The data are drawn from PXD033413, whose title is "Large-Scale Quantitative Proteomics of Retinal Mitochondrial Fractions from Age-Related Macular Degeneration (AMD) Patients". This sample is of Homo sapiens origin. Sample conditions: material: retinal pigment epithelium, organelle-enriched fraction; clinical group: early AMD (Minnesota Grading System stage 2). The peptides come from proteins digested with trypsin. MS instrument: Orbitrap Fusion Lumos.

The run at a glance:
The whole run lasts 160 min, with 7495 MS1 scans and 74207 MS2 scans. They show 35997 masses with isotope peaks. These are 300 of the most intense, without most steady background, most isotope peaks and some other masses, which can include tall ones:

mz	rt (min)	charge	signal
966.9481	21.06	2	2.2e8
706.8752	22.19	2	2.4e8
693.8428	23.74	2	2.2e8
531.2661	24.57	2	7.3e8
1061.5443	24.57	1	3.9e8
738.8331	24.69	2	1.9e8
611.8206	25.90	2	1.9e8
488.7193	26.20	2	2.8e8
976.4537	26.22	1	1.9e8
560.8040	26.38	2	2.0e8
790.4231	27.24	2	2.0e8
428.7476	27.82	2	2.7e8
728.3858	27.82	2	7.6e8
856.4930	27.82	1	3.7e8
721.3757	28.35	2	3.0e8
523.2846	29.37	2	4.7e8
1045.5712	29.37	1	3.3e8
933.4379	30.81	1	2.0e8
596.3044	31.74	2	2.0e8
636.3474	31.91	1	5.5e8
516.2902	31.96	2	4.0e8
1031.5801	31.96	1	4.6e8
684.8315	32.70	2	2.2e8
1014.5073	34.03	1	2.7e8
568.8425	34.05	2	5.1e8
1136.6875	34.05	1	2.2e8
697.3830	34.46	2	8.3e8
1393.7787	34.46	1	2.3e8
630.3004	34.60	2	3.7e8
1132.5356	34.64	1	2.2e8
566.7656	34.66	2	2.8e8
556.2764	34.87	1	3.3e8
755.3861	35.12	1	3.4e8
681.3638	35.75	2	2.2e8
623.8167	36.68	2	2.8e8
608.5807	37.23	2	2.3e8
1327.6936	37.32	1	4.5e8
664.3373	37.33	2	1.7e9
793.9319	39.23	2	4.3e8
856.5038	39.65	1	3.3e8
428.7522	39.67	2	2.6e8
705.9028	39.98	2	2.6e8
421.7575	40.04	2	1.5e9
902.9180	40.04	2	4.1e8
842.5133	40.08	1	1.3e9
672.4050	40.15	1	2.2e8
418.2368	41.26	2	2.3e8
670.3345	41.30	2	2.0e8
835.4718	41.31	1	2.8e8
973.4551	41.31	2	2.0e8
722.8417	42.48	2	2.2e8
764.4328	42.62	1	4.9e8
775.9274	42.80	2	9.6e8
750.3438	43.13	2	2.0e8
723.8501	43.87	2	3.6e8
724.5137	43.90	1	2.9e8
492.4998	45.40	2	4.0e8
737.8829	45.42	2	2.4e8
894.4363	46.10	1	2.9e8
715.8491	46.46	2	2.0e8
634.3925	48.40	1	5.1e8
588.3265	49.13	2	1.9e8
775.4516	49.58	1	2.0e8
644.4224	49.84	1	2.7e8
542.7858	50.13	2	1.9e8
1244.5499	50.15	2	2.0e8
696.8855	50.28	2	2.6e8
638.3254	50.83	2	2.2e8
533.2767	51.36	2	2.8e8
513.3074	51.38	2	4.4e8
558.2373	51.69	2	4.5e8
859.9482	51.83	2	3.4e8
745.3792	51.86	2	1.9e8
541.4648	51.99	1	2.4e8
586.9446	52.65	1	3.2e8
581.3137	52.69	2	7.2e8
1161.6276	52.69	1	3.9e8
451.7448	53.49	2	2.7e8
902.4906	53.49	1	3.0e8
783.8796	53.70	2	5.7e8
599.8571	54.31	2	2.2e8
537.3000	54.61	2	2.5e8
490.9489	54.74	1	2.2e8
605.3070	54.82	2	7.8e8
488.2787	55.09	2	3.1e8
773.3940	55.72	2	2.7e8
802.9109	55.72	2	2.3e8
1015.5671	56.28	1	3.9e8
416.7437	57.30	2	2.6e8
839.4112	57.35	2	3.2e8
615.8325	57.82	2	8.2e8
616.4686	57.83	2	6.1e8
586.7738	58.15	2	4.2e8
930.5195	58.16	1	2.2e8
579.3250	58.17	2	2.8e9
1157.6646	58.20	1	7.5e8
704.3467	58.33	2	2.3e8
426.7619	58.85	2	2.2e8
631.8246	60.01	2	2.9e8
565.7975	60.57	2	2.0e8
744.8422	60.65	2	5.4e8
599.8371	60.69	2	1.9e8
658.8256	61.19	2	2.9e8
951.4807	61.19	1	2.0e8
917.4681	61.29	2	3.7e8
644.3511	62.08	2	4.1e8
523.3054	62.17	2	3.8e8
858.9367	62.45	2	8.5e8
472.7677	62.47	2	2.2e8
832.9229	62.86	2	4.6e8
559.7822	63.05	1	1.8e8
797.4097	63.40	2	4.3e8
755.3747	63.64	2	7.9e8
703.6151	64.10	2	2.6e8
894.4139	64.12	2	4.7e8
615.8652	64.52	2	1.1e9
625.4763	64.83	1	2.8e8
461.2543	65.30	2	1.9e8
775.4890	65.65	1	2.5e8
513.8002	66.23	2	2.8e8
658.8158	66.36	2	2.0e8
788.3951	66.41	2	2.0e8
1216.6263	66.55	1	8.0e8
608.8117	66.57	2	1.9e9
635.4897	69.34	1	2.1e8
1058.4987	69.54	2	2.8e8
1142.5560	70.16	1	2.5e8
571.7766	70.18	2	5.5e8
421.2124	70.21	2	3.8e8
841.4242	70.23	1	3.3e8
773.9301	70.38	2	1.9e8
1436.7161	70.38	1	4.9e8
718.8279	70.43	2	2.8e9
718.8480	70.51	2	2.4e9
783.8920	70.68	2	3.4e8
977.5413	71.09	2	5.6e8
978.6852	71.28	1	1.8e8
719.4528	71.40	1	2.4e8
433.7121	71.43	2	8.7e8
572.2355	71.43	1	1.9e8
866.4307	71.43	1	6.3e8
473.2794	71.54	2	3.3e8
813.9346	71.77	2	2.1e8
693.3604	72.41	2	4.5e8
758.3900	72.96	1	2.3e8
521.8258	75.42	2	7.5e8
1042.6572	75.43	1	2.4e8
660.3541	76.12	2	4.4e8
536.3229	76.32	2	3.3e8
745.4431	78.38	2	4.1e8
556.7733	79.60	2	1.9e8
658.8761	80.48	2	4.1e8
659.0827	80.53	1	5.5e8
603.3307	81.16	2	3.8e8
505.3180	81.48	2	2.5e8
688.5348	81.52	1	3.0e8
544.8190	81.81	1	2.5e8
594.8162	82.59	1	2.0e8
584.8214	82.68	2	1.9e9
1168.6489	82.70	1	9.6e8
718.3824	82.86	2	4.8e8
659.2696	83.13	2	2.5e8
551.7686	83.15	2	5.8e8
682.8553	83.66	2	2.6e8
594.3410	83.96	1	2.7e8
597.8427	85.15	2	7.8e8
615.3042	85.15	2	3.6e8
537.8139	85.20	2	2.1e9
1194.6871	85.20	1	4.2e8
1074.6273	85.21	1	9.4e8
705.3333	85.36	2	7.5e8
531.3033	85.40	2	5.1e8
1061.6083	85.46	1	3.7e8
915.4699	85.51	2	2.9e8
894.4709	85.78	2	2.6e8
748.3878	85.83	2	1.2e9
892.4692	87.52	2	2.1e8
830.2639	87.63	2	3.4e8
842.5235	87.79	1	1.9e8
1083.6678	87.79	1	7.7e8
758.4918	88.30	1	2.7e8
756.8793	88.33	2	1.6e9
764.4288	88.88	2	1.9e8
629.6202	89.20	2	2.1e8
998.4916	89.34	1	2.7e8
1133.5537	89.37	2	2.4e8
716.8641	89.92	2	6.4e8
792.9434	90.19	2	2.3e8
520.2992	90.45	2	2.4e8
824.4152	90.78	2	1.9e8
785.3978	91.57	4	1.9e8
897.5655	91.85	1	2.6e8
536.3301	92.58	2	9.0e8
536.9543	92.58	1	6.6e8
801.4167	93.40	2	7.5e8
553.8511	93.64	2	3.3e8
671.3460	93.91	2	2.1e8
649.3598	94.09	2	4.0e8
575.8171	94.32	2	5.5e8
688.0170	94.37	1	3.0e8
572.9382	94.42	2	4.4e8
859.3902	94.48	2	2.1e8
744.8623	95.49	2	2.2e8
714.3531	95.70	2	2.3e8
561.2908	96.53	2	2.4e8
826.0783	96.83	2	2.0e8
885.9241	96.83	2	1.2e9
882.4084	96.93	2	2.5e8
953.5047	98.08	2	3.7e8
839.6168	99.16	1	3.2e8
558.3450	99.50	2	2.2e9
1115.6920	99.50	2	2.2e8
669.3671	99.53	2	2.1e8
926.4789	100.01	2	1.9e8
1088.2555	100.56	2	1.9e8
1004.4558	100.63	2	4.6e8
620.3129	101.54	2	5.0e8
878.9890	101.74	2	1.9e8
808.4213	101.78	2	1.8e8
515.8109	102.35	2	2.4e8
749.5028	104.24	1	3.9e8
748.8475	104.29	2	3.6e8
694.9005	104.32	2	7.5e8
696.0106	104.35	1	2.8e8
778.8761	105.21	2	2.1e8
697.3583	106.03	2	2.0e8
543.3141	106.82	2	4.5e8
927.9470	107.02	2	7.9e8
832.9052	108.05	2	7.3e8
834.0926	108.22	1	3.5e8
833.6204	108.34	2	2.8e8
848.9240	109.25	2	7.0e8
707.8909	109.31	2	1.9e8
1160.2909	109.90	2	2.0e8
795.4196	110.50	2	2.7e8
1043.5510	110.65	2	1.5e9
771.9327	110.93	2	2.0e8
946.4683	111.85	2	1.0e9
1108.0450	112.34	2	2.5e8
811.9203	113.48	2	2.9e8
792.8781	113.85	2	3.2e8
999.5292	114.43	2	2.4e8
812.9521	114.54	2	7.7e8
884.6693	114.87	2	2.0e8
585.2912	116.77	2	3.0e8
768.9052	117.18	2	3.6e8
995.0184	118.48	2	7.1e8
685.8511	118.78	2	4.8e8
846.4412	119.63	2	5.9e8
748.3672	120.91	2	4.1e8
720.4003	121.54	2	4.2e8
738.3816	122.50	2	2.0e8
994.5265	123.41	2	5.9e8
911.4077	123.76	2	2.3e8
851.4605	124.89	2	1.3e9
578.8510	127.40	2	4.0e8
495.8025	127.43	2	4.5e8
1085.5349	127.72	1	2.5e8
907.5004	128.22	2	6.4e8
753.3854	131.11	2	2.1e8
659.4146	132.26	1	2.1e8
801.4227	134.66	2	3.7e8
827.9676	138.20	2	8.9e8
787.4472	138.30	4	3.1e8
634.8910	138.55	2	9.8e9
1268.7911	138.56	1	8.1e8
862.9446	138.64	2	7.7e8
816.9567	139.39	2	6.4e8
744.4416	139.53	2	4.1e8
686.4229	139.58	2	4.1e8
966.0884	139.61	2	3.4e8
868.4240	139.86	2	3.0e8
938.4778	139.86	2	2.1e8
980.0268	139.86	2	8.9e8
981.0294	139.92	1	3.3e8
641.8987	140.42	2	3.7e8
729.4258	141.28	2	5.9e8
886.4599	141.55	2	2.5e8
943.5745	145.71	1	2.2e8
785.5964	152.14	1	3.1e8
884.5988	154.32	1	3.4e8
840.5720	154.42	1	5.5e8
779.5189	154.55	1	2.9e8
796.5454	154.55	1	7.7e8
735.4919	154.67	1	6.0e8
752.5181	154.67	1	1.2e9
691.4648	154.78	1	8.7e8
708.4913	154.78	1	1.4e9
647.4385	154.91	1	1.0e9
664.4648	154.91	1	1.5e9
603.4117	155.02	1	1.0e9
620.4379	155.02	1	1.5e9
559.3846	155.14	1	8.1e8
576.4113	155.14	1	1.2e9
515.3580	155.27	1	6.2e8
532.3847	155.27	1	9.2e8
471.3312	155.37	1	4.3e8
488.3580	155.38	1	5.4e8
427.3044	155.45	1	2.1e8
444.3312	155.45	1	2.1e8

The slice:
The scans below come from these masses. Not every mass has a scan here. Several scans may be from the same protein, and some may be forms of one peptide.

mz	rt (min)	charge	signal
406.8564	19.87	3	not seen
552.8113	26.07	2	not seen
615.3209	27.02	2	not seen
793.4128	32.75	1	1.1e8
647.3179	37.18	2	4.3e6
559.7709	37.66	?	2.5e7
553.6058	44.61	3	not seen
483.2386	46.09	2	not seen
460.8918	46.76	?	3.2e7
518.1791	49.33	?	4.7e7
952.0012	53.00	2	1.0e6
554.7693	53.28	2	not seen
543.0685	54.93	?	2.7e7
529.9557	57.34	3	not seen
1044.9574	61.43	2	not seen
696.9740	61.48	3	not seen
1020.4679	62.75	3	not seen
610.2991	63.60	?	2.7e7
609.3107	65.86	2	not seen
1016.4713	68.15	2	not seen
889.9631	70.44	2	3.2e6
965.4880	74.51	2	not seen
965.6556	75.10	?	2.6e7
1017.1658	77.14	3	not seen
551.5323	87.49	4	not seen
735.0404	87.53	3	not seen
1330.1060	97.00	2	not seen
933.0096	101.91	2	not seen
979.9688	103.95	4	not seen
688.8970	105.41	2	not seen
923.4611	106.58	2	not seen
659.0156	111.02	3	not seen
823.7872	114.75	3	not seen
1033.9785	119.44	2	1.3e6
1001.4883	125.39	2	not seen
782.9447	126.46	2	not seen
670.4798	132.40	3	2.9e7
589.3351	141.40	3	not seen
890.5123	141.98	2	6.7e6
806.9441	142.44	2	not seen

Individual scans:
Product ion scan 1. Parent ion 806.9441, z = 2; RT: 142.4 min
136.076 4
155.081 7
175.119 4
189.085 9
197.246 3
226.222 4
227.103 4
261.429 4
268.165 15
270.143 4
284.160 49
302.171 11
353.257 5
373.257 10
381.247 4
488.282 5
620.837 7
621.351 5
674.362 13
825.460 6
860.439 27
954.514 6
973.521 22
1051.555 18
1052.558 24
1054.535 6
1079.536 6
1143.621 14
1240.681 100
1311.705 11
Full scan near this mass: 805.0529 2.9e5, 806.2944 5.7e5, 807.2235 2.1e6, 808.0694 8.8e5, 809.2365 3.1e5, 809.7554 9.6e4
Peptide: STLAPGLLWWD(me)LAR
Confidence in the match: 45%
Close rivals: STLAPGLLWWDLAR(me) (25%)
Peak identities for the leading candidate:
* 175.119 = y1
* 488.282 = y4
* 674.362 = y5
* 860.439 = y6
* 973.521 = y7
* 1143.621 = y9
* 1240.681 = y10
* 620.837 = y10 2+
* 1311.705 = y11
* 189.085 = b2
* 302.171 = b3
* 284.160 = b3-H2O
* 155.081 = int(PG)
* 268.165 = int(PGL)
* 381.247 = int(PGLL)

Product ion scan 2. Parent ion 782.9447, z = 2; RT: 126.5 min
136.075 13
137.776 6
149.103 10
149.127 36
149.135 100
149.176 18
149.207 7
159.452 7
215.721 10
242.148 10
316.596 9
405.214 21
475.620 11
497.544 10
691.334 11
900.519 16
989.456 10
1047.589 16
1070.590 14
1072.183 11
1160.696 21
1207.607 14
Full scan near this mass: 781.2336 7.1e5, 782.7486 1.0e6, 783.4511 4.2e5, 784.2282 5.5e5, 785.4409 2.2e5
Peptide: IYQLFLNGNLLTR
Confidence in the match: 90%
Peak identities:
* 900.519 = y8
* 1047.589 = y9
* 1160.696 = y10
* 405.214 = b3
* 136.075 = immonium Y

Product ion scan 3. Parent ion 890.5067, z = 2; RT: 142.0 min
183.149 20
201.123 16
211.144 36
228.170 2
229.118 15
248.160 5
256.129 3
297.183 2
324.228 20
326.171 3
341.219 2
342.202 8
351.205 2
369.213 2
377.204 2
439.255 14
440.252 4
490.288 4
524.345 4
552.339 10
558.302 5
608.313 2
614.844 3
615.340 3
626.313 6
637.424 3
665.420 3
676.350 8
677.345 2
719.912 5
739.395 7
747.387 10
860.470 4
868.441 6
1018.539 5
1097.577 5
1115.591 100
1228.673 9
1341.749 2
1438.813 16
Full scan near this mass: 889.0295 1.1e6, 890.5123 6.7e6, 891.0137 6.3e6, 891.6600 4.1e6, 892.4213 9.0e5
Peptide: DLLPLLPGTIAGEIE(me)SK
Confidence in the match: 40%
Close rivals: DLLPLLPGTIAGEIESK(me) (20%)
Peak identities for the leading candidate:
* 377.204 = y3
* 490.288 = y4
* 676.350 = y6
* 747.387 = y7
* 860.470 = y8
* 1018.539 = y10
* 1115.591 = y11
* 558.302 = y11 2+
* 1228.673 = y12
* 614.844 = y12 2+
* 1341.749 = y13
* 1438.813 = y14
* 719.912 = y14 2+
* 229.118 = b2
* 342.202 = b3
* 439.255 = b4
* 552.339 = b5
* 665.420 = b6
* 1097.577 = y11-H2O
* 201.123 = a2
* 524.345 = a5
* 637.424 = a6
* 183.149 = int(LP-CO)
* 211.144 = int(LP)
* 256.129 = int(PGT)
* 324.228 = int(LLP)
* 369.213 = int(LPGT)
* 440.252 = int(PGTIA)
* 615.340 = y12 2+ M+1

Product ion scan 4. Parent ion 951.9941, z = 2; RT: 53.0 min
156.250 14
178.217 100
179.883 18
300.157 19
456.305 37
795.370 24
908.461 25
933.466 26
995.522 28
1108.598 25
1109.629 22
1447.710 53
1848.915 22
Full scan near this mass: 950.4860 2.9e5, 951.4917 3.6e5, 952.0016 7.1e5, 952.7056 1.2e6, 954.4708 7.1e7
Peptide: VLSRPNAQELPSMYQR(me)
Confidence in the match: 35%
Peak identities:
* 795.370 = y6
* 908.461 = y7
* 1447.710 = y12
* 995.522 = b9
* 1108.598 = b10

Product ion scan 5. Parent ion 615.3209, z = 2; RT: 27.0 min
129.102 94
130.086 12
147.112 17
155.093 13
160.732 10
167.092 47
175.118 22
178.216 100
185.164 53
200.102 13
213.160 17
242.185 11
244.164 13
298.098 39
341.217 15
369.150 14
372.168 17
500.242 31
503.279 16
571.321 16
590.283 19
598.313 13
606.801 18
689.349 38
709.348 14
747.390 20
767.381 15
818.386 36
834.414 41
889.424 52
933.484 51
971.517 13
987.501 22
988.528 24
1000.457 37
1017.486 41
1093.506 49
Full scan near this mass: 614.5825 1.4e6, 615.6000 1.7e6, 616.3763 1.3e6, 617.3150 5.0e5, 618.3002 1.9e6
Peptide: IVQAEGEAE(me)AAK
Confidence in the match: 80%
Peak identities:
* 147.112 = y1
* 503.279 = y5
* 689.349 = y7
* 818.386 = y8
* 889.424 = y9
* 1017.486 = y10
* 213.160 = b2
* 341.217 = b3
* 598.313 = b6
* 129.102 = y1-H2O
* 130.086 = y1-NH3
* 1000.457 = y10-NH3
* 500.242 = y10-H2O 2+
* 709.348 = b7-H2O
* 185.164 = a2
* 606.801 = precursor-NH3 2+

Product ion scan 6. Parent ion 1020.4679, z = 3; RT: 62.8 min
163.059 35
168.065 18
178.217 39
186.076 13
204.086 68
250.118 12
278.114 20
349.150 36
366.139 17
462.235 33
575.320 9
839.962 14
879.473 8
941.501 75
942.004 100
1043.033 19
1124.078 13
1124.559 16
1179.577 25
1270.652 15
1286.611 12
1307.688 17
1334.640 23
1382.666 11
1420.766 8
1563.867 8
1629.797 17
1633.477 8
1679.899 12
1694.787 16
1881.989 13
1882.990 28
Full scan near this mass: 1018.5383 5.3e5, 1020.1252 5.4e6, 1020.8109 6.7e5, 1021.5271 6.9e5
Peptide: NYAIIKPIGFN(HexNAc2Hex6)ETAK with an M+2 precursor
Confidence in the match: 90%
Peak identities:
* 278.114 = b2
* 349.150 = b3
* 462.235 = b4
* 575.320 = b5
* 250.118 = a2
* 168.065 = ox HexNAc-2H2O
* 186.076 = ox HexNAc-H2O
* 204.086 = ox HexNAc
* 366.139 = ox HexHexNAc
* 839.962 = Y0 2+
* 941.501 = Y1 2+
* 1043.033 = Y2 2+
* 1124.078 = Y3 2+
* 1881.989 = Y1
* 942.004 = Y1 2+ M+1
* 1882.990 = Y1 M+1

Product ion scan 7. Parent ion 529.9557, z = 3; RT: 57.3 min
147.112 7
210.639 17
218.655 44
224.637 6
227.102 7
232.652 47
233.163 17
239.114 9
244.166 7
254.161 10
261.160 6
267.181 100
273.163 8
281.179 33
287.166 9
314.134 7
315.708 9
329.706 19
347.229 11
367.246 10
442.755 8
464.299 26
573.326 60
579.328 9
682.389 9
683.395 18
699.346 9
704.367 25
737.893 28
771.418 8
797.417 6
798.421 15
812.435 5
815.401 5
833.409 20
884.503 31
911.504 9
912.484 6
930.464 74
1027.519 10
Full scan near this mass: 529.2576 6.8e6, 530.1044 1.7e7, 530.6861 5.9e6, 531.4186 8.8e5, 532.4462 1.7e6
Peptide: LPRPPPPEMPESLK
Confidence in the match: 99%
Peak identities:
* 147.112 = y1
* 347.229 = y3
* 573.326 = y5
* 287.166 = y5 2+
* 704.367 = y6
* 833.409 = y7
* 930.464 = y8
* 1027.519 = y9
* 737.893 = y13 2+
* 367.246 = b3
* 464.299 = b4
* 232.652 = b4 2+
* 281.179 = b5 2+
* 329.706 = b6 2+
* 884.503 = b8
* 442.755 = b8 2+
* 815.401 = y7-H2O
* 227.102 = int(PE)
* 254.161 = int(PR)
* 314.134 = int(PES)

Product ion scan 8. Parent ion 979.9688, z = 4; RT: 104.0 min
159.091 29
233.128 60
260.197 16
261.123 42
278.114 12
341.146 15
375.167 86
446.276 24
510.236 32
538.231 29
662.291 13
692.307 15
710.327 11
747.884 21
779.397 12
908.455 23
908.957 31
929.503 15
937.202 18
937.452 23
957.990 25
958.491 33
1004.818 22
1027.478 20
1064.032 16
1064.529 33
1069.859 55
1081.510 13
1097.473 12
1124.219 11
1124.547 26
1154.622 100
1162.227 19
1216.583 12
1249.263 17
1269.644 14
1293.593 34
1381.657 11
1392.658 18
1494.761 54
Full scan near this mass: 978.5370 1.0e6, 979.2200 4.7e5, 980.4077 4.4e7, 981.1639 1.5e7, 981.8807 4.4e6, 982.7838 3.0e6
Peptide: ATPYNYPVPVRDDGNMPDVPSHPQDPQGPSLEWLK
Confidence in the match: 90%
Peak identities:
* 260.197 = y2
* 446.276 = y3
* 929.503 = y8
* 1154.622 = y10
* 1269.644 = y11
* 1494.761 = y13
* 747.884 = y13 2+
* 908.455 = y16 2+
* 957.990 = y17 2+
* 1064.032 = y19 2+
* 1069.859 = y29 3+
* 1124.219 = y30 3+
* 1162.227 = y31 3+
* 1216.583 = y32 3+
* 692.307 = b6-H2O
* 233.128 = int(PY-CO)
* 261.123 = int(PY)
* 278.114 = int(YN)
* 341.146 = int(PQD)
* 375.167 = int(PYN)
* 538.231 = int(PYNY)
* 662.291 = int(PSHPQD)
* 159.091 = immonium W
* 908.957 = y16 2+ M+1
* 958.491 = y17 2+ M+1
* 1064.529 = y19 2+ M+1
* 1124.547 = y30 3+ M+1

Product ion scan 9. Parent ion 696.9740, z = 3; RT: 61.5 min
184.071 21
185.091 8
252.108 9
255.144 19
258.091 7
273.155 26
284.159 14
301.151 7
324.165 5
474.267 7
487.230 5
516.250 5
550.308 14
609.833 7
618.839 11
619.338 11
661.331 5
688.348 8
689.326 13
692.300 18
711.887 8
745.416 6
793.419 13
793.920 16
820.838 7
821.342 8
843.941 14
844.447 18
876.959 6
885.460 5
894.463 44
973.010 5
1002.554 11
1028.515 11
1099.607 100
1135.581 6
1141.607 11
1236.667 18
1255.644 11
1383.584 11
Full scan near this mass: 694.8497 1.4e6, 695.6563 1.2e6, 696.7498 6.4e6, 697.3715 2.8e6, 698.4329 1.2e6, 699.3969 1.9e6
Peptide: TTVFPC(cam)PGC(cam)EHDVDLGER
Confidence in the match: 60%
Peak identities:
* 474.267 = y4
* 1383.584 = y12
* 692.300 = y12 2+
* 820.838 = y14 2+
* 185.091 = b2-H2O
* 284.159 = b3-H2O
* 821.342 = y14 2+ M+1

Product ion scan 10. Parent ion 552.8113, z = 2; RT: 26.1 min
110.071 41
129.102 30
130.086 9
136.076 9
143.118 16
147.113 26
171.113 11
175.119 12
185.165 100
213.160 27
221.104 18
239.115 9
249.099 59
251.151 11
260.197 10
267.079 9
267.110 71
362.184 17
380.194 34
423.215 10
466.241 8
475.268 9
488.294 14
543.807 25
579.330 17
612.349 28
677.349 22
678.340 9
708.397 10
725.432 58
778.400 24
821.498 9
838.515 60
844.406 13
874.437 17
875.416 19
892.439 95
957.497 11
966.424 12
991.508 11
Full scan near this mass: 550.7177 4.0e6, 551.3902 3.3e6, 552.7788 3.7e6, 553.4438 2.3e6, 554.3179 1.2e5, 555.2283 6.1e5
Peptide: EHLLTNHLK
Confidence in the match: 99%
Peak identities:
* 147.113 = y1
* 260.197 = y2
* 612.349 = y5
* 725.432 = y6
* 838.515 = y7
* 488.294 = y8 2+
* 267.110 = b2
* 380.194 = b3
* 423.215 = b7 2+
* 129.102 = y1-H2O
* 130.086 = y1-NH3
* 821.498 = y7-NH3
* 249.099 = b2-H2O
* 362.184 = b3-H2O
* 475.268 = b4-H2O
* 239.115 = a2
* 543.807 = precursor-H2O 2+
* 251.151 = int(HL)
* 466.241 = int(LTNH)
* 110.071 = immonium H

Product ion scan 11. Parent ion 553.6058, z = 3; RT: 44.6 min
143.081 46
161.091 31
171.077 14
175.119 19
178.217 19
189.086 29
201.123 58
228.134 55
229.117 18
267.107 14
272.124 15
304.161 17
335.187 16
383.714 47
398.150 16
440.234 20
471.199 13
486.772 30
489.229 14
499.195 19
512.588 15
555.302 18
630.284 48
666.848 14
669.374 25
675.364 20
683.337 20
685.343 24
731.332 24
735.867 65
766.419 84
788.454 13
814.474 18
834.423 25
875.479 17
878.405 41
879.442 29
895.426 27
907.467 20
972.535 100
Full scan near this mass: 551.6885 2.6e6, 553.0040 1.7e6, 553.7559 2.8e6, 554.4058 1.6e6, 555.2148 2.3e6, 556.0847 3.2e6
Peptide: STTMEHPSLGQLSE(me)K
Confidence in the match: 80%
Peak identities:
* 675.364 = y6
* 788.454 = y7
* 875.479 = y8
* 972.535 = y9
* 486.772 = y9 2+
* 555.302 = y10 2+
* 685.343 = y12 2+
* 735.867 = y13 2+
* 189.086 = b2
* 171.077 = b2-H2O
* 272.124 = b3-H2O
* 161.091 = a2
* 398.150 = int(MEH)
* 499.195 = int(TMEH)

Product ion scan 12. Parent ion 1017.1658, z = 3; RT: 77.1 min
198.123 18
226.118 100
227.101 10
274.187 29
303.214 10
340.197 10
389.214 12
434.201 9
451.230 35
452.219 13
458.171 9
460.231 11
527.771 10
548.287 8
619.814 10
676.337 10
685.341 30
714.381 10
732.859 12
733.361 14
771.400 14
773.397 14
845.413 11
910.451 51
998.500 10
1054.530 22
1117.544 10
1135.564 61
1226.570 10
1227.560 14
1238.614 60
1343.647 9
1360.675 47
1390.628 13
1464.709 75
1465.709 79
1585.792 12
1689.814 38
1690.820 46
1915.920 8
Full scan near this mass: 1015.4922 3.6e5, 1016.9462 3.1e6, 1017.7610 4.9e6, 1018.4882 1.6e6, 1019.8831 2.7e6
Peptide: HPPQPQPQPQPQPQPEPSPWGPLDDVR
Confidence in the match: 90%
Peak identities:
* 274.187 = y2
* 389.214 = y3
* 714.381 = y6
* 771.400 = y7
* 1054.530 = y9
* 527.771 = y9 2+
* 1238.614 = y11
* 619.814 = y11 2+
* 1464.709 = y13
* 732.859 = y13 2+
* 1689.814 = y15
* 845.413 = y15 2+
* 460.231 = b4
* 685.341 = b6
* 910.451 = b8
* 1135.564 = b10
* 1360.675 = b12
* 1585.792 = b14
* 1117.544 = b10-H2O
* 1343.647 = b12-NH3
* 198.123 = int(PQ-CO)
* 226.118 = int(PQ)
* 227.101 = int(PE)
* 451.230 = int(PQPQ)
* 676.337 = int(PQPQPQ)
* 733.361 = y13 2+ M+1
* 1465.709 = y13 M+1
* 1690.820 = y15 M+1

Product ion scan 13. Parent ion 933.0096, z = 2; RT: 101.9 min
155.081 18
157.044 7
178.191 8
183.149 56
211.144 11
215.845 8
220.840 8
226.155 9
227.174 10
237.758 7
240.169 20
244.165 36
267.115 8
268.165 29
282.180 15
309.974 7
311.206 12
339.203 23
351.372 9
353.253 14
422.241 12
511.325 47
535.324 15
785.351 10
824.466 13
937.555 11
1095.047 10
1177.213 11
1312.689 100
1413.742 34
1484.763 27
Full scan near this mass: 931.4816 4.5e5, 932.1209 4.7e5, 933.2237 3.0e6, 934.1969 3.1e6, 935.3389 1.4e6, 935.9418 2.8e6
Peptide: IGPIATPDYIQNAPGLPK
Confidence in the match: 90%
Peak identities:
* 244.165 = y2
* 511.325 = y5
* 824.466 = y8
* 937.555 = y9
* 1312.689 = y12
* 1413.742 = y13
* 1484.763 = y14
* 268.165 = b3
* 226.155 = y2-H2O
* 535.324 = b6-H2O
* 240.169 = a3
* 155.081 = int(GP)
* 183.149 = int(PI-CO)
* 211.144 = int(PI)
* 282.180 = int(PIA)
* 339.203 = int(GPIA)

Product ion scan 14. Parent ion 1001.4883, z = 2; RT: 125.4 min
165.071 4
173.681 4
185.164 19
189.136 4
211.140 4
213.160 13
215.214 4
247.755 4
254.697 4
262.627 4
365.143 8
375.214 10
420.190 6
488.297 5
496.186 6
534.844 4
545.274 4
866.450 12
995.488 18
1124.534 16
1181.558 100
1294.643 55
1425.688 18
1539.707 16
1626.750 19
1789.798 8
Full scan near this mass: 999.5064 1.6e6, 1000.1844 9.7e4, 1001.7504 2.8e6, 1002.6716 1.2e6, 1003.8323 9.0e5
Peptide: VLYSNMLGEENTYLWR(me)
Confidence in the match: 90%
Peak identities:
* 189.136 = y1
* 375.214 = y2
* 488.297 = y3
* 866.450 = y6
* 995.488 = y7
* 1124.534 = y8
* 1181.558 = y9
* 1294.643 = y10
* 1425.688 = y11
* 1539.707 = y12
* 1626.750 = y13
* 1789.798 = y14
* 213.160 = b2
* 185.164 = a2
* 365.143 = int(YSN)
* 496.186 = int(YSNM)

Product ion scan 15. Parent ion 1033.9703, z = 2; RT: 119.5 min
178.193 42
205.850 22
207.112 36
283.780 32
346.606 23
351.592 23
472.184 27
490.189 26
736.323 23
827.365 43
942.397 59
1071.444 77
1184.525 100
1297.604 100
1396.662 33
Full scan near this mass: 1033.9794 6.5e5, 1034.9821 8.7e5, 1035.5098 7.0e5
Peptide: SFGTDYVILEDSIC(cam)YER
Confidence in the match: 90%
Peak identities:
* 827.365 = y6
* 942.397 = y7
* 1071.444 = y8
* 1184.525 = y9
* 1297.604 = y10
* 1396.662 = y11
* 490.189 = b5-H2O
* 207.112 = a2

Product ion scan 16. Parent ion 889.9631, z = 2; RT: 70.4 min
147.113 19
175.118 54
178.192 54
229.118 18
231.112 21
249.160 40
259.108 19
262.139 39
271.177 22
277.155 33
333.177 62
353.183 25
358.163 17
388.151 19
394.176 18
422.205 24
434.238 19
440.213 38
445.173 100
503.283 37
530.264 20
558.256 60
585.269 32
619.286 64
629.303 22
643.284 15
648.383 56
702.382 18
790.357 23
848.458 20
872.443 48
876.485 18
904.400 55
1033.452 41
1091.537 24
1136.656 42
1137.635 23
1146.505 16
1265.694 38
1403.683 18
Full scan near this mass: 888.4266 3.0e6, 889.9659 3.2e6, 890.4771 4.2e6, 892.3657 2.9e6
Peptide: GYVGHEFILDTRPFK
Confidence in the match: 90%
Peak identities:
* 147.113 = y1
* 648.383 = y5
* 876.485 = y7
* 1136.656 = y9
* 1265.694 = y10
* 643.284 = b6
* 790.357 = b7
* 277.155 = y2-NH3

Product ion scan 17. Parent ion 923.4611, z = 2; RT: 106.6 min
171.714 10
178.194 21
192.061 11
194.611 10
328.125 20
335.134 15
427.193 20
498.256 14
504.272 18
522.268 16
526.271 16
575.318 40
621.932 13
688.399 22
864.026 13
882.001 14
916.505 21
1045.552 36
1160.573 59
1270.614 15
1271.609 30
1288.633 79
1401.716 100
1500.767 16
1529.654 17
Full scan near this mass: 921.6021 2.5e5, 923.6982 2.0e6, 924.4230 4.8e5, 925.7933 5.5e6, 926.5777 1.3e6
Peptide: GGSGSVLQDEEVLASLER
Confidence in the match: 99%
Peak identities:
* 504.272 = y4
* 575.318 = y5
* 688.399 = y6
* 916.505 = y8
* 1045.552 = y9
* 1160.573 = y10
* 1288.633 = y11
* 1401.716 = y12
* 1500.767 = y13
* 1271.609 = b13
* 1270.614 = y11-H2O
* 328.125 = b5-H2O
* 427.193 = b6-H2O

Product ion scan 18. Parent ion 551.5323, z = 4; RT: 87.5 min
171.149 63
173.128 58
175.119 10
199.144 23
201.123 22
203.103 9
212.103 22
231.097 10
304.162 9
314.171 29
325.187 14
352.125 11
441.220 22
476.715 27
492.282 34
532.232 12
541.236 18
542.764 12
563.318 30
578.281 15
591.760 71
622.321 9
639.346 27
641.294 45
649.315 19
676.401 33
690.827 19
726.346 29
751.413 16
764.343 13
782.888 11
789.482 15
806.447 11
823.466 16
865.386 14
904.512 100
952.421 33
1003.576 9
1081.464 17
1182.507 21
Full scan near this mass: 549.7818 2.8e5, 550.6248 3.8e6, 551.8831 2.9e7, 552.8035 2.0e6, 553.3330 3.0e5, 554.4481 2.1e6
Peptide: SLNPNLLAVVTESTDAHHER
Confidence in the match: 99%
Peak identities:
* 175.119 = y1
* 304.162 = y2
* 441.220 = y3
* 578.281 = y4
* 649.315 = y5
* 764.343 = y6
* 865.386 = y7
* 952.421 = y8
* 476.715 = y8 2+
* 1081.464 = y9
* 541.236 = y9 2+
* 1182.507 = y10
* 591.760 = y10 2+
* 641.294 = y11 2+
* 690.827 = y12 2+
* 726.346 = y13 2+
* 782.888 = y14 2+
* 201.123 = b2
* 639.346 = b6
* 823.466 = b8
* 532.232 = y9-H2O 2+
* 622.321 = b6-NH3
* 806.447 = b8-NH3
* 173.128 = a2
* 171.149 = int(VV-CO)
* 199.144 = int(VV)
* 203.103 = int(TE-CO)
* 212.103 = int(NP)
* 231.097 = int(TE)
* 325.187 = int(LNP)

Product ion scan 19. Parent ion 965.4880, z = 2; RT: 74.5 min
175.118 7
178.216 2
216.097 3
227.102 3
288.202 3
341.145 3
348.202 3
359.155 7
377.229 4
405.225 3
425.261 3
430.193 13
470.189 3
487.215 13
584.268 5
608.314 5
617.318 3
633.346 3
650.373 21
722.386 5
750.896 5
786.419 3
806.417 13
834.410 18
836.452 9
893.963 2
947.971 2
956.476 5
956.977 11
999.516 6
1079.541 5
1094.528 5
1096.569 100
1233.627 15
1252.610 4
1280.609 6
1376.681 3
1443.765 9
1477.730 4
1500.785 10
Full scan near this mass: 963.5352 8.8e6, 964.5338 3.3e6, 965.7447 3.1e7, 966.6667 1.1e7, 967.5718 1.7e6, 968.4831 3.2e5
Peptide: (ac)-TTNAGPLHPYWPQHLR
Confidence in the match: 99%
Peak identities:
* 175.118 = y1
* 288.202 = y2
* 425.261 = y3
* 650.373 = y5
* 836.452 = y6
* 999.516 = y7
* 1096.569 = y8
* 1233.627 = y9
* 617.318 = y9 2+
* 1443.765 = y11
* 722.386 = y11 2+
* 1500.785 = y12
* 750.896 = y12 2+
* 786.419 = y13 2+
* 893.963 = y15 2+
* 359.155 = b3
* 430.193 = b4
* 487.215 = b5
* 584.268 = b6
* 834.410 = b8
* 1094.528 = b10
* 1280.609 = b11
* 633.346 = y5-NH3
* 1079.541 = y8-NH3
* 227.102 = b2-H2O
* 341.145 = b3-H2O
* 470.189 = b5-NH3
* 806.417 = a8
* 1252.610 = a11
* 956.476 = precursor-H2O 2+
* 956.977 = precursor-NH3 2+
* 216.097 = int(TN)
* 348.202 = int(PLH)
* 405.225 = int(GPLH)

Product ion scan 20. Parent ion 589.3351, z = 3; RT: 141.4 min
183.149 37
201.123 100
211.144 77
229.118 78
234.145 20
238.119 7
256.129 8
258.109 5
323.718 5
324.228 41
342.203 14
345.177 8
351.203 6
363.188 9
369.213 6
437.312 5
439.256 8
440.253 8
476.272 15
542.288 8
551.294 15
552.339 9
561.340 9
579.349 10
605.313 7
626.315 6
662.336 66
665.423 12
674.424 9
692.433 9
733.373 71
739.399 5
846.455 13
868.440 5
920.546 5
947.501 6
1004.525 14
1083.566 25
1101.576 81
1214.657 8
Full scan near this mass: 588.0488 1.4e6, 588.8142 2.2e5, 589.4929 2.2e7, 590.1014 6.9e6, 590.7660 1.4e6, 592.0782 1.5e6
Peptide: DLLPLLPGTIAGEIESK
Confidence in the match: 99%
Peak identities:
* 234.145 = y2
* 363.188 = y3
* 476.272 = y4
* 605.313 = y5
* 662.336 = y6
* 733.373 = y7
* 846.455 = y8
* 947.501 = y9
* 1004.525 = y10
* 1101.576 = y11
* 551.294 = y11 2+
* 1214.657 = y12
* 229.118 = b2
* 342.203 = b3
* 439.256 = b4
* 552.339 = b5
* 665.423 = b6
* 920.546 = b9
* 345.177 = y3-H2O
* 1083.566 = y11-H2O
* 542.288 = y11-H2O 2+
* 201.123 = a2
* 183.149 = int(LP-CO)
* 211.144 = int(LP)
* 238.119 = int(PGT-H2O)
* 256.129 = int(PGT)
* 258.109 = int(AGE)
* 324.228 = int(LLP)
* 369.213 = int(LPGT)
* 437.312 = int(LLPL)
* 440.253 = int(PGTIA)
* 579.349 = int(PLLPGT)

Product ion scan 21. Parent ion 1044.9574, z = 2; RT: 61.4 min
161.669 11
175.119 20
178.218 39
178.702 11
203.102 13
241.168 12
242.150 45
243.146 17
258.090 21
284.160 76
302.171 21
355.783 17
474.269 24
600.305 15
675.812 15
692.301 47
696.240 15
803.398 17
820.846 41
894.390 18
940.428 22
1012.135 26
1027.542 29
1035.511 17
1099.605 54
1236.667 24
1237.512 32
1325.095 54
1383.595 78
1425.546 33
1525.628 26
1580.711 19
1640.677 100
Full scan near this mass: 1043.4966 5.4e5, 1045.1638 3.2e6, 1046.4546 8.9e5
Peptide: TTVFPC(cam)PGC(cam)EHDVDLGER
Confidence in the match: 90%
Peak identities:
* 175.119 = y1
* 474.269 = y4
* 803.398 = y7
* 1383.595 = y12
* 692.301 = y12 2+
* 1640.677 = y14
* 820.846 = y14 2+
* 894.390 = y15 2+
* 203.102 = b2
* 302.171 = b3
* 1525.628 = y13-H2O
* 284.160 = b3-H2O
* 258.090 = int(PC(cam))
* 696.240 = int(PGC(cam)EHD)

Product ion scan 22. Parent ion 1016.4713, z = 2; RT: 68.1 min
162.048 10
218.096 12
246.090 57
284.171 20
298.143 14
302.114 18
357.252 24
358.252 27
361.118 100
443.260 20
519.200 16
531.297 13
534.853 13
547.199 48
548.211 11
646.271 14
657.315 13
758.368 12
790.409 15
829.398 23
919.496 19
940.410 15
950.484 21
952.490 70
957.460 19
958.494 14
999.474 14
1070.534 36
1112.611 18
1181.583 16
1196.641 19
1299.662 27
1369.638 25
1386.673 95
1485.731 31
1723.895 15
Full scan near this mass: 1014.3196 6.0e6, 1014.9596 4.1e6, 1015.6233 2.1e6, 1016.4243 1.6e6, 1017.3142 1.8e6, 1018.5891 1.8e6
Peptide: NMDWVSTQLQATC(cam)NVHK
Confidence in the match: 99%
Peak identities:
* 284.171 = y2
* 657.315 = y5
* 758.368 = y6
* 829.398 = y7
* 957.460 = y8
* 1070.534 = y9
* 1299.662 = y11
* 1386.673 = y12
* 1485.731 = y13
* 246.090 = b2
* 361.118 = b3
* 547.199 = b4
* 646.271 = b5
* 1181.583 = y10-NH3
* 1369.638 = y12-NH3
* 218.096 = a2
* 519.200 = a4
* 302.114 = int(DW)

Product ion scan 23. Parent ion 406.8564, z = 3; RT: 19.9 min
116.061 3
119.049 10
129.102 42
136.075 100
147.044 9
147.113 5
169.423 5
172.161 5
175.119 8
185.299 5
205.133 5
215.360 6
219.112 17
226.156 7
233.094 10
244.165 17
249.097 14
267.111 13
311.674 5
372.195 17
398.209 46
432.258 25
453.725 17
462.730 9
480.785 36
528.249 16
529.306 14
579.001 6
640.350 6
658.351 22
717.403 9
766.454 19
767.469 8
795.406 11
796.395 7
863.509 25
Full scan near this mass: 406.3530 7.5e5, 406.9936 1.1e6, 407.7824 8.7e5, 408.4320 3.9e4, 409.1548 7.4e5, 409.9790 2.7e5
Peptide: YMEHEERPK
Confidence in the match: 99%
Peak identities:
* 147.113 = y1
* 244.165 = y2
* 529.306 = y4
* 658.351 = y5
* 795.406 = y6
* 398.209 = y6 2+
* 462.730 = y7 2+
* 528.249 = y8 2+
* 129.102 = y1-H2O
* 226.156 = y2-H2O
* 453.725 = y7-H2O 2+
* 249.097 = int(EH-H2O)
* 267.111 = int(EH)
* 136.075 = immonium Y

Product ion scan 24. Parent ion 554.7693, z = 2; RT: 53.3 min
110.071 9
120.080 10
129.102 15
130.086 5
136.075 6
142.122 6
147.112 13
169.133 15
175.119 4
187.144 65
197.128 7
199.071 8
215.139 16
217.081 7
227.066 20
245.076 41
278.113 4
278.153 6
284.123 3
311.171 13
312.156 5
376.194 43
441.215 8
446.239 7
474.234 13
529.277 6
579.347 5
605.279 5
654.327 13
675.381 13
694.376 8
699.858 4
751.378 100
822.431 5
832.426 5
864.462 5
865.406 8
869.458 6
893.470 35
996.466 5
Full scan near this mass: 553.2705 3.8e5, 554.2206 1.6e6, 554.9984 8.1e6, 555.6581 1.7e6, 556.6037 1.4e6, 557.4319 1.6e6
Peptide: EDIPVNYMK
Confidence in the match: 99%
Peak identities:
* 147.112 = y1
* 278.153 = y2
* 441.215 = y3
* 654.327 = y5
* 751.378 = y6
* 376.194 = y6 2+
* 864.462 = y7
* 245.076 = b2
* 129.102 = y1-H2O
* 130.086 = y1-NH3
* 227.066 = b2-H2O
* 217.081 = a2
* 169.133 = int(PV-CO)
* 197.128 = int(PV)
* 278.113 = int(NY)
* 311.171 = int(PVN)
* 474.234 = int(PVNY)
* 136.075 = immonium Y

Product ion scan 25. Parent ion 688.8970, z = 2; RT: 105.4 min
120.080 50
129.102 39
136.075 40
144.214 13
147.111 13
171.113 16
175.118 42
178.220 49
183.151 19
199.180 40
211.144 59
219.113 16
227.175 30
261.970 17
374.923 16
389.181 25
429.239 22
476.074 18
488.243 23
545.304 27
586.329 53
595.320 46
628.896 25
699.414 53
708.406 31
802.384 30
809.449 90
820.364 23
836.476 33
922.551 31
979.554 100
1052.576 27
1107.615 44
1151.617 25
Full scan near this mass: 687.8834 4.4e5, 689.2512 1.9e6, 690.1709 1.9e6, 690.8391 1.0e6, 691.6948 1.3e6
Peptide: LGVQGLTISGYLR
Confidence in the match: 99%
Peak identities:
* 175.118 = y1
* 595.320 = y5
* 708.406 = y6
* 809.449 = y7
* 979.554 = y9
* 1107.615 = y10
* 171.113 = b2
* 545.304 = y10-H2O 2+
* 136.075 = immonium Y

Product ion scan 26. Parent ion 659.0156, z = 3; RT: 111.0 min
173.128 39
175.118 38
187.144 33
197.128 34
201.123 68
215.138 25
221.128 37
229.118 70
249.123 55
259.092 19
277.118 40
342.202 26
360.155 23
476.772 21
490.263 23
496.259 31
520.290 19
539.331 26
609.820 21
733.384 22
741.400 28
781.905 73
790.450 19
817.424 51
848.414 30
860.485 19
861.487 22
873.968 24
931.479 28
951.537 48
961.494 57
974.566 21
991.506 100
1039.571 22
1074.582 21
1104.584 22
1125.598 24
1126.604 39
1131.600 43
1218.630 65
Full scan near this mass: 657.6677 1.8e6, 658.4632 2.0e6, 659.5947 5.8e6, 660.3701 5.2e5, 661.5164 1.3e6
Peptide: IDLAGSSLSGILDKDLSDR
Confidence in the match: 99%
Peak identities:
* 175.118 = y1
* 490.263 = y4
* 733.384 = y6
* 848.414 = y7
* 961.494 = y8
* 1074.582 = y9
* 1131.600 = y10
* 1218.630 = y11
* 609.820 = y11 2+
* 781.905 = y15 2+
* 817.424 = y16 2+
* 873.968 = y17 2+
* 931.479 = y18 2+
* 229.118 = b2
* 342.202 = b3
* 360.155 = y3-NH3
* 201.123 = a2

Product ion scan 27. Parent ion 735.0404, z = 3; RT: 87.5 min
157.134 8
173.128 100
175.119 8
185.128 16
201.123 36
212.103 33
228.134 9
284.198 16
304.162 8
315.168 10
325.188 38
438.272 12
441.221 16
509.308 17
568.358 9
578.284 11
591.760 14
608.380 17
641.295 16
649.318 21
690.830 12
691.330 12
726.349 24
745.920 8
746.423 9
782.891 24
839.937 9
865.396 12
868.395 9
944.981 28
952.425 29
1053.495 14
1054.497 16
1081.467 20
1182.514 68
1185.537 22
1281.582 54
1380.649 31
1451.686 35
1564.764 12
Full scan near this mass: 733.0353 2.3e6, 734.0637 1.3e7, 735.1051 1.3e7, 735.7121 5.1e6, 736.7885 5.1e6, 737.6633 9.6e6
Same neutral mass as scan 18, in a different charge state and at about the same time. The peaks in common include that scan's y8, y9, y10, y10 2+, y11 2+, y12 2+, y13 2+ and y14 2+.
Peptide: SLNPNLLAVVTESTDAHHER
Confidence in the match: 99%
Peak identities:
* 175.119 = y1
* 304.162 = y2
* 441.221 = y3
* 578.284 = y4
* 649.318 = y5
* 865.396 = y7
* 952.425 = y8
* 1081.467 = y9
* 1182.514 = y10
* 591.760 = y10 2+
* 1281.582 = y11
* 641.295 = y11 2+
* 1380.649 = y12
* 690.830 = y12 2+
* 1451.686 = y13
* 726.349 = y13 2+
* 1564.764 = y14
* 782.891 = y14 2+
* 944.981 = y17 2+
* 201.123 = b2
* 315.168 = b3
* 173.128 = a2
* 157.134 = int(LA-CO)
* 185.128 = int(LA)
* 212.103 = int(NP)
* 228.134 = int(LN)
* 284.198 = int(LAV)
* 325.188 = int(LNP)
* 438.272 = int(PNLL)
* 509.308 = int(PNLLA)
* 608.380 = int(PNLLAV)
* 691.330 = y12 2+ M+1

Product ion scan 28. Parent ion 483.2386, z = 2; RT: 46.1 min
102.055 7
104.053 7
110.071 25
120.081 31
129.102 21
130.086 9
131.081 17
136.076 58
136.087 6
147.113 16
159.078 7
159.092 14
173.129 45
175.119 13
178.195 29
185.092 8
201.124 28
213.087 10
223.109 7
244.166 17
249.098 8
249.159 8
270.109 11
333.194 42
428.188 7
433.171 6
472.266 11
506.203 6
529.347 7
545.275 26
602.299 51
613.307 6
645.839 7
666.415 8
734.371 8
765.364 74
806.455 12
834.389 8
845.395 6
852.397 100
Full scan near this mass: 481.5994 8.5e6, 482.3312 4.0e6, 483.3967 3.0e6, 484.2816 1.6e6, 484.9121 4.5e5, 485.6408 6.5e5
Peptide: ISYGPDWK
Confidence in the match: 99%
Peak identities:
* 147.113 = y1
* 333.194 = y2
* 545.275 = y4
* 602.299 = y5
* 765.364 = y6
* 852.397 = y7
* 201.124 = b2
* 129.102 = y1-H2O
* 130.086 = y1-NH3
* 834.389 = y7-H2O
* 173.129 = a2
* 185.092 = int(PD-CO)
* 213.087 = int(PD)
* 270.109 = int(GPD)
* 136.076 = immonium Y
* 159.092 = immonium W

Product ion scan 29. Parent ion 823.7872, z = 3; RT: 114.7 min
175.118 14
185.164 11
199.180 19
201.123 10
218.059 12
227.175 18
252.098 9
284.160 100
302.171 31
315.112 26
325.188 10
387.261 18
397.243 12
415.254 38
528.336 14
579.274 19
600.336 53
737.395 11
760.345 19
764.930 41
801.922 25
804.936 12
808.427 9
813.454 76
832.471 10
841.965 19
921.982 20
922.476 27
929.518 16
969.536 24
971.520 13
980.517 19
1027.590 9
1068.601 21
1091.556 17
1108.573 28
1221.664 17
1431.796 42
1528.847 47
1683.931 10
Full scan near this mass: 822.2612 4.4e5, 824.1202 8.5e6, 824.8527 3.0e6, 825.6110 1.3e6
Peptide: STLILVC(cam)GPPPLIQTAAHPNLEK
Confidence in the match: 99%
Peak identities:
* 600.336 = y5
* 737.395 = y6
* 808.427 = y7
* 980.517 = y9
* 1108.573 = y10
* 1221.664 = y11
* 1431.796 = y13
* 1528.847 = y14
* 764.930 = y14 2+
* 813.454 = y15 2+
* 841.965 = y16 2+
* 921.982 = y17 2+
* 971.520 = y18 2+
* 302.171 = b3
* 415.254 = b4
* 528.336 = b5
* 1091.556 = y10-NH3
* 804.936 = y15-NH3 2+
* 284.160 = b3-H2O
* 397.243 = b4-H2O
* 387.261 = a4
* 199.180 = int(LI-CO)
* 218.059 = int(C(cam)G)
* 227.175 = int(LI)
* 315.112 = int(C(cam)GP)
* 325.188 = int(PNL)
* 922.476 = y17 2+ M+1

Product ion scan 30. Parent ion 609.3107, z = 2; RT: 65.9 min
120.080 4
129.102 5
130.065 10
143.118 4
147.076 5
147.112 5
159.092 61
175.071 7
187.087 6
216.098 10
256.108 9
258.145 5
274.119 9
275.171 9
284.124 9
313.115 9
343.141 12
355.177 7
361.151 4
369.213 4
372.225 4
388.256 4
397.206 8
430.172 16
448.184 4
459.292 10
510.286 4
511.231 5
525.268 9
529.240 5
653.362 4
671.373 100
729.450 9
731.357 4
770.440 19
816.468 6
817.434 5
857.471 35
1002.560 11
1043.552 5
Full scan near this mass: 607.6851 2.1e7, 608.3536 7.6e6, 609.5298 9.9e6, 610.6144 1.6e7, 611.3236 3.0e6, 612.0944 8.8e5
Peptide: SSWSVPDALQK
Confidence in the match: 99%
Peak identities:
* 147.112 = y1
* 275.171 = y2
* 388.256 = y3
* 459.292 = y4
* 671.373 = y6
* 770.440 = y7
* 857.471 = y8
* 1043.552 = y9
* 175.071 = b2
* 361.151 = b3
* 448.184 = b4
* 129.102 = y1-H2O
* 258.145 = y2-NH3
* 653.362 = y6-H2O
* 343.141 = b3-H2O
* 430.172 = b4-H2O
* 529.240 = b5-H2O
* 147.076 = a2
* 256.108 = int(SW-H2O)
* 274.119 = int(SW)
* 284.124 = int(PDA)
* 397.206 = int(PDAL)
* 525.268 = int(PDALQ)
* 159.092 = immonium W

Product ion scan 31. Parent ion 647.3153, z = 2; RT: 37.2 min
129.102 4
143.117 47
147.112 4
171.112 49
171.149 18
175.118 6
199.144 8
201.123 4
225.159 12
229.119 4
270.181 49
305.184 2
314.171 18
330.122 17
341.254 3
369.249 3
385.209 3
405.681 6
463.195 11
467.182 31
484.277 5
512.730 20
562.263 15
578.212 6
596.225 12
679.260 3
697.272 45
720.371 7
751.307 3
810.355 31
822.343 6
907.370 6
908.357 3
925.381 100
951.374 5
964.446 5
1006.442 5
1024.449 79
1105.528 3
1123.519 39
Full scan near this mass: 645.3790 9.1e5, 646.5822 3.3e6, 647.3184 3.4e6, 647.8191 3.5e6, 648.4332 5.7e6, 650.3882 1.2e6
Peptide: AVVVDITEHC(pam)H
Confidence in the match: 75%
Peak identities:
* 330.122 = y2
* 467.182 = y3
* 596.225 = y4
* 697.272 = y5
* 810.355 = y6
* 405.681 = y6 2+
* 925.381 = y7
* 463.195 = y7 2+
* 1024.449 = y8
* 512.730 = y8 2+
* 1123.519 = y9
* 562.263 = y9 2+
* 171.112 = b2
* 270.181 = b3
* 369.249 = b4
* 484.277 = b5
* 578.212 = y4-H2O
* 679.260 = y5-H2O
* 907.370 = y7-H2O
* 1006.442 = y8-H2O
* 143.117 = a2
* 341.254 = a4
* 171.149 = int(VV-CO)
* 199.144 = int(VV)
* 201.123 = int(DI-CO)
* 229.119 = int(DI)
* 314.171 = int(VVD)

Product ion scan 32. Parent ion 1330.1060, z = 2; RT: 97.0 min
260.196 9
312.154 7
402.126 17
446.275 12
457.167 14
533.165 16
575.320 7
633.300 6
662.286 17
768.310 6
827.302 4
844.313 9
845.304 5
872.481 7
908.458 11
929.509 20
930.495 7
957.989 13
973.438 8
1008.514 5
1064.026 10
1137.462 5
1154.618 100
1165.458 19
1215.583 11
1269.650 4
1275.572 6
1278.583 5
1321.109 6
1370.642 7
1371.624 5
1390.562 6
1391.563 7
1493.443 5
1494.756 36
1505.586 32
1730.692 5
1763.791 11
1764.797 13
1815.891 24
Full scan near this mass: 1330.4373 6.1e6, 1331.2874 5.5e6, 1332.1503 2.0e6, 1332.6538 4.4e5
Relative to scan 8, the neutral mass is about 1257.65 Da lighter. Shared peaks include that scan's y3, y8, y10, y11, y13, y16 2+, y17 2+ and y19 2+.
Peptide: DDGNMPDVPSHPQDPQGPSLEWLK
Confidence in the match: 99%
Peak identities:
* 260.196 = y2
* 446.275 = y3
* 575.320 = y4
* 872.481 = y7
* 929.509 = y8
* 1154.618 = y10
* 1269.650 = y11
* 1494.756 = y13
* 1815.891 = y16
* 908.458 = y16 2+
* 957.989 = y17 2+
* 1064.026 = y19 2+
* 402.126 = b4
* 533.165 = b5
* 844.313 = b8
* 1165.458 = b11
* 1390.562 = b13
* 1505.586 = b14
* 1730.692 = b16
* 827.302 = b8-NH3
* 1137.462 = a11
* 1321.109 = precursor-H2O 2+
* 312.154 = int(PDV)
* 633.300 = int(PDVPSH)
* 662.286 = int(PSHPQD)
* 1391.563 = b13 M+1

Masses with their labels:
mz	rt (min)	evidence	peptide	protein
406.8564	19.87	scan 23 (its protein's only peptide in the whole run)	YMEHEERPK	HSPA4L (rests on one peptide)
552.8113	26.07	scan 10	EHLLTNHLK	RO60
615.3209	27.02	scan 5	IVQAEGEAE(me)AAK (uncertain)	PHB2, if the peptide is right
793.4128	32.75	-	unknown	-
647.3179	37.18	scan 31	AVVVDITEHC(pam)H (uncertain)	SLC31A1, if the peptide is right
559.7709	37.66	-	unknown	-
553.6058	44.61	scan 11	STTMEHPSLGQLSE(me)K (uncertain)	ITGB8, if the peptide is right
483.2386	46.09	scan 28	ISYGPDWK	HEXA
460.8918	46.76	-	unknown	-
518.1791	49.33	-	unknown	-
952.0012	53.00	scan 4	VLSRPNAQELPSMYQR(me) (only a guess)	PHB2, if the peptide is right
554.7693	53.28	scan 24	EDIPVNYMK	HEXA
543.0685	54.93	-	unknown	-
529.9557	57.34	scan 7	LPRPPPPEMPESLK	SLC25A3
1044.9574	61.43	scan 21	TTVFPC(cam)PGC(cam)EHDVDLGER	TRIM36
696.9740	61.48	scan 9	TTVFPC(cam)PGC(cam)EHDVDLGER (uncertain)	TRIM36, if the peptide is right
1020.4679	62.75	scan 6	NYAIIKPIGFN(HexNAc2Hex6)ETAK with an M+2 precursor	ITGB8
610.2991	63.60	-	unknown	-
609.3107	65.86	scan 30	SSWSVPDALQK	STIM2
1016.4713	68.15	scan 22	NMDWVSTQLQATC(cam)NVHK	FADS1
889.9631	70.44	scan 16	GYVGHEFILDTRPFK	GLDC
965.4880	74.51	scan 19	(ac)-TTNAGPLHPYWPQHLR	EBP
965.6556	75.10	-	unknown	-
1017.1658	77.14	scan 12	HPPQPQPQPQPQPQPEPSPWGPLDDVR	MMP24OS
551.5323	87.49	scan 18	SLNPNLLAVVTESTDAHHER	EMC1
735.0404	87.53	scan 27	SLNPNLLAVVTESTDAHHER	EMC1
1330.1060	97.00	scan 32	DDGNMPDVPSHPQDPQGPSLEWLK	NDUFA3
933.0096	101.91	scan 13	IGPIATPDYIQNAPGLPK	ACSS2
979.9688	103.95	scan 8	ATPYNYPVPVRDDGNMPDVPSHPQDPQGPSLEWLK	NDUFA3
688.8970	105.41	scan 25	LGVQGLTISGYLR	ZZEF1
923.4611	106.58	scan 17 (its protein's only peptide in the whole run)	GGSGSVLQDEEVLASLER	UBAP1 (rests on one peptide)
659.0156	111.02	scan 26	IDLAGSSLSGILDKDLSDR	SH3KBP1
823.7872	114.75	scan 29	STLILVC(cam)GPPPLIQTAAHPNLEK	CYB5R2
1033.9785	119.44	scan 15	SFGTDYVILEDSIC(cam)YER	DPY19L3
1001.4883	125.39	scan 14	VLYSNMLGEENTYLWR(me)	SLC25A3
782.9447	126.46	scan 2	IYQLFLNGNLLTR	SLITRK2
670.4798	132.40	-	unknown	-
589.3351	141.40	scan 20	DLLPLLPGTIAGEIESK	ITGB8
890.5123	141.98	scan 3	DLLPLLPGTIAGEIE(me)SK (only a guess)	ITGB8, if the peptide is right
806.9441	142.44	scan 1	STLAPGLLWWD(me)LAR (only a guess)	SLC5A5, if the peptide is right

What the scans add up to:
- Scans 6 and 20: 2 peptides of Integrin beta-8 (ITGB8, P26012). These scans cover residues 353-369 and 446-460 of its 769 residues. Scans 3 and 11 may belong here too.
- Scans 7 and 14: 2 peptides of Solute carrier family 25 member 3 (SLC25A3, Q00325). These scans cover residues 146-161 and 342-355 of its 362 residues.
- Scans 8 and 32: 2 peptides of NADH dehydrogenase [ubiquinone] 1 alpha subcomplex subunit 3 (NDUFA3, O95167). These scans cover residues 48-82 of its 84 residues.
- Scans 24 and 28: 2 peptides of Beta-hexosaminidase subunit alpha (HEXA, P06865). These scans cover residues 394-402 and 425-432 of its 529 residues.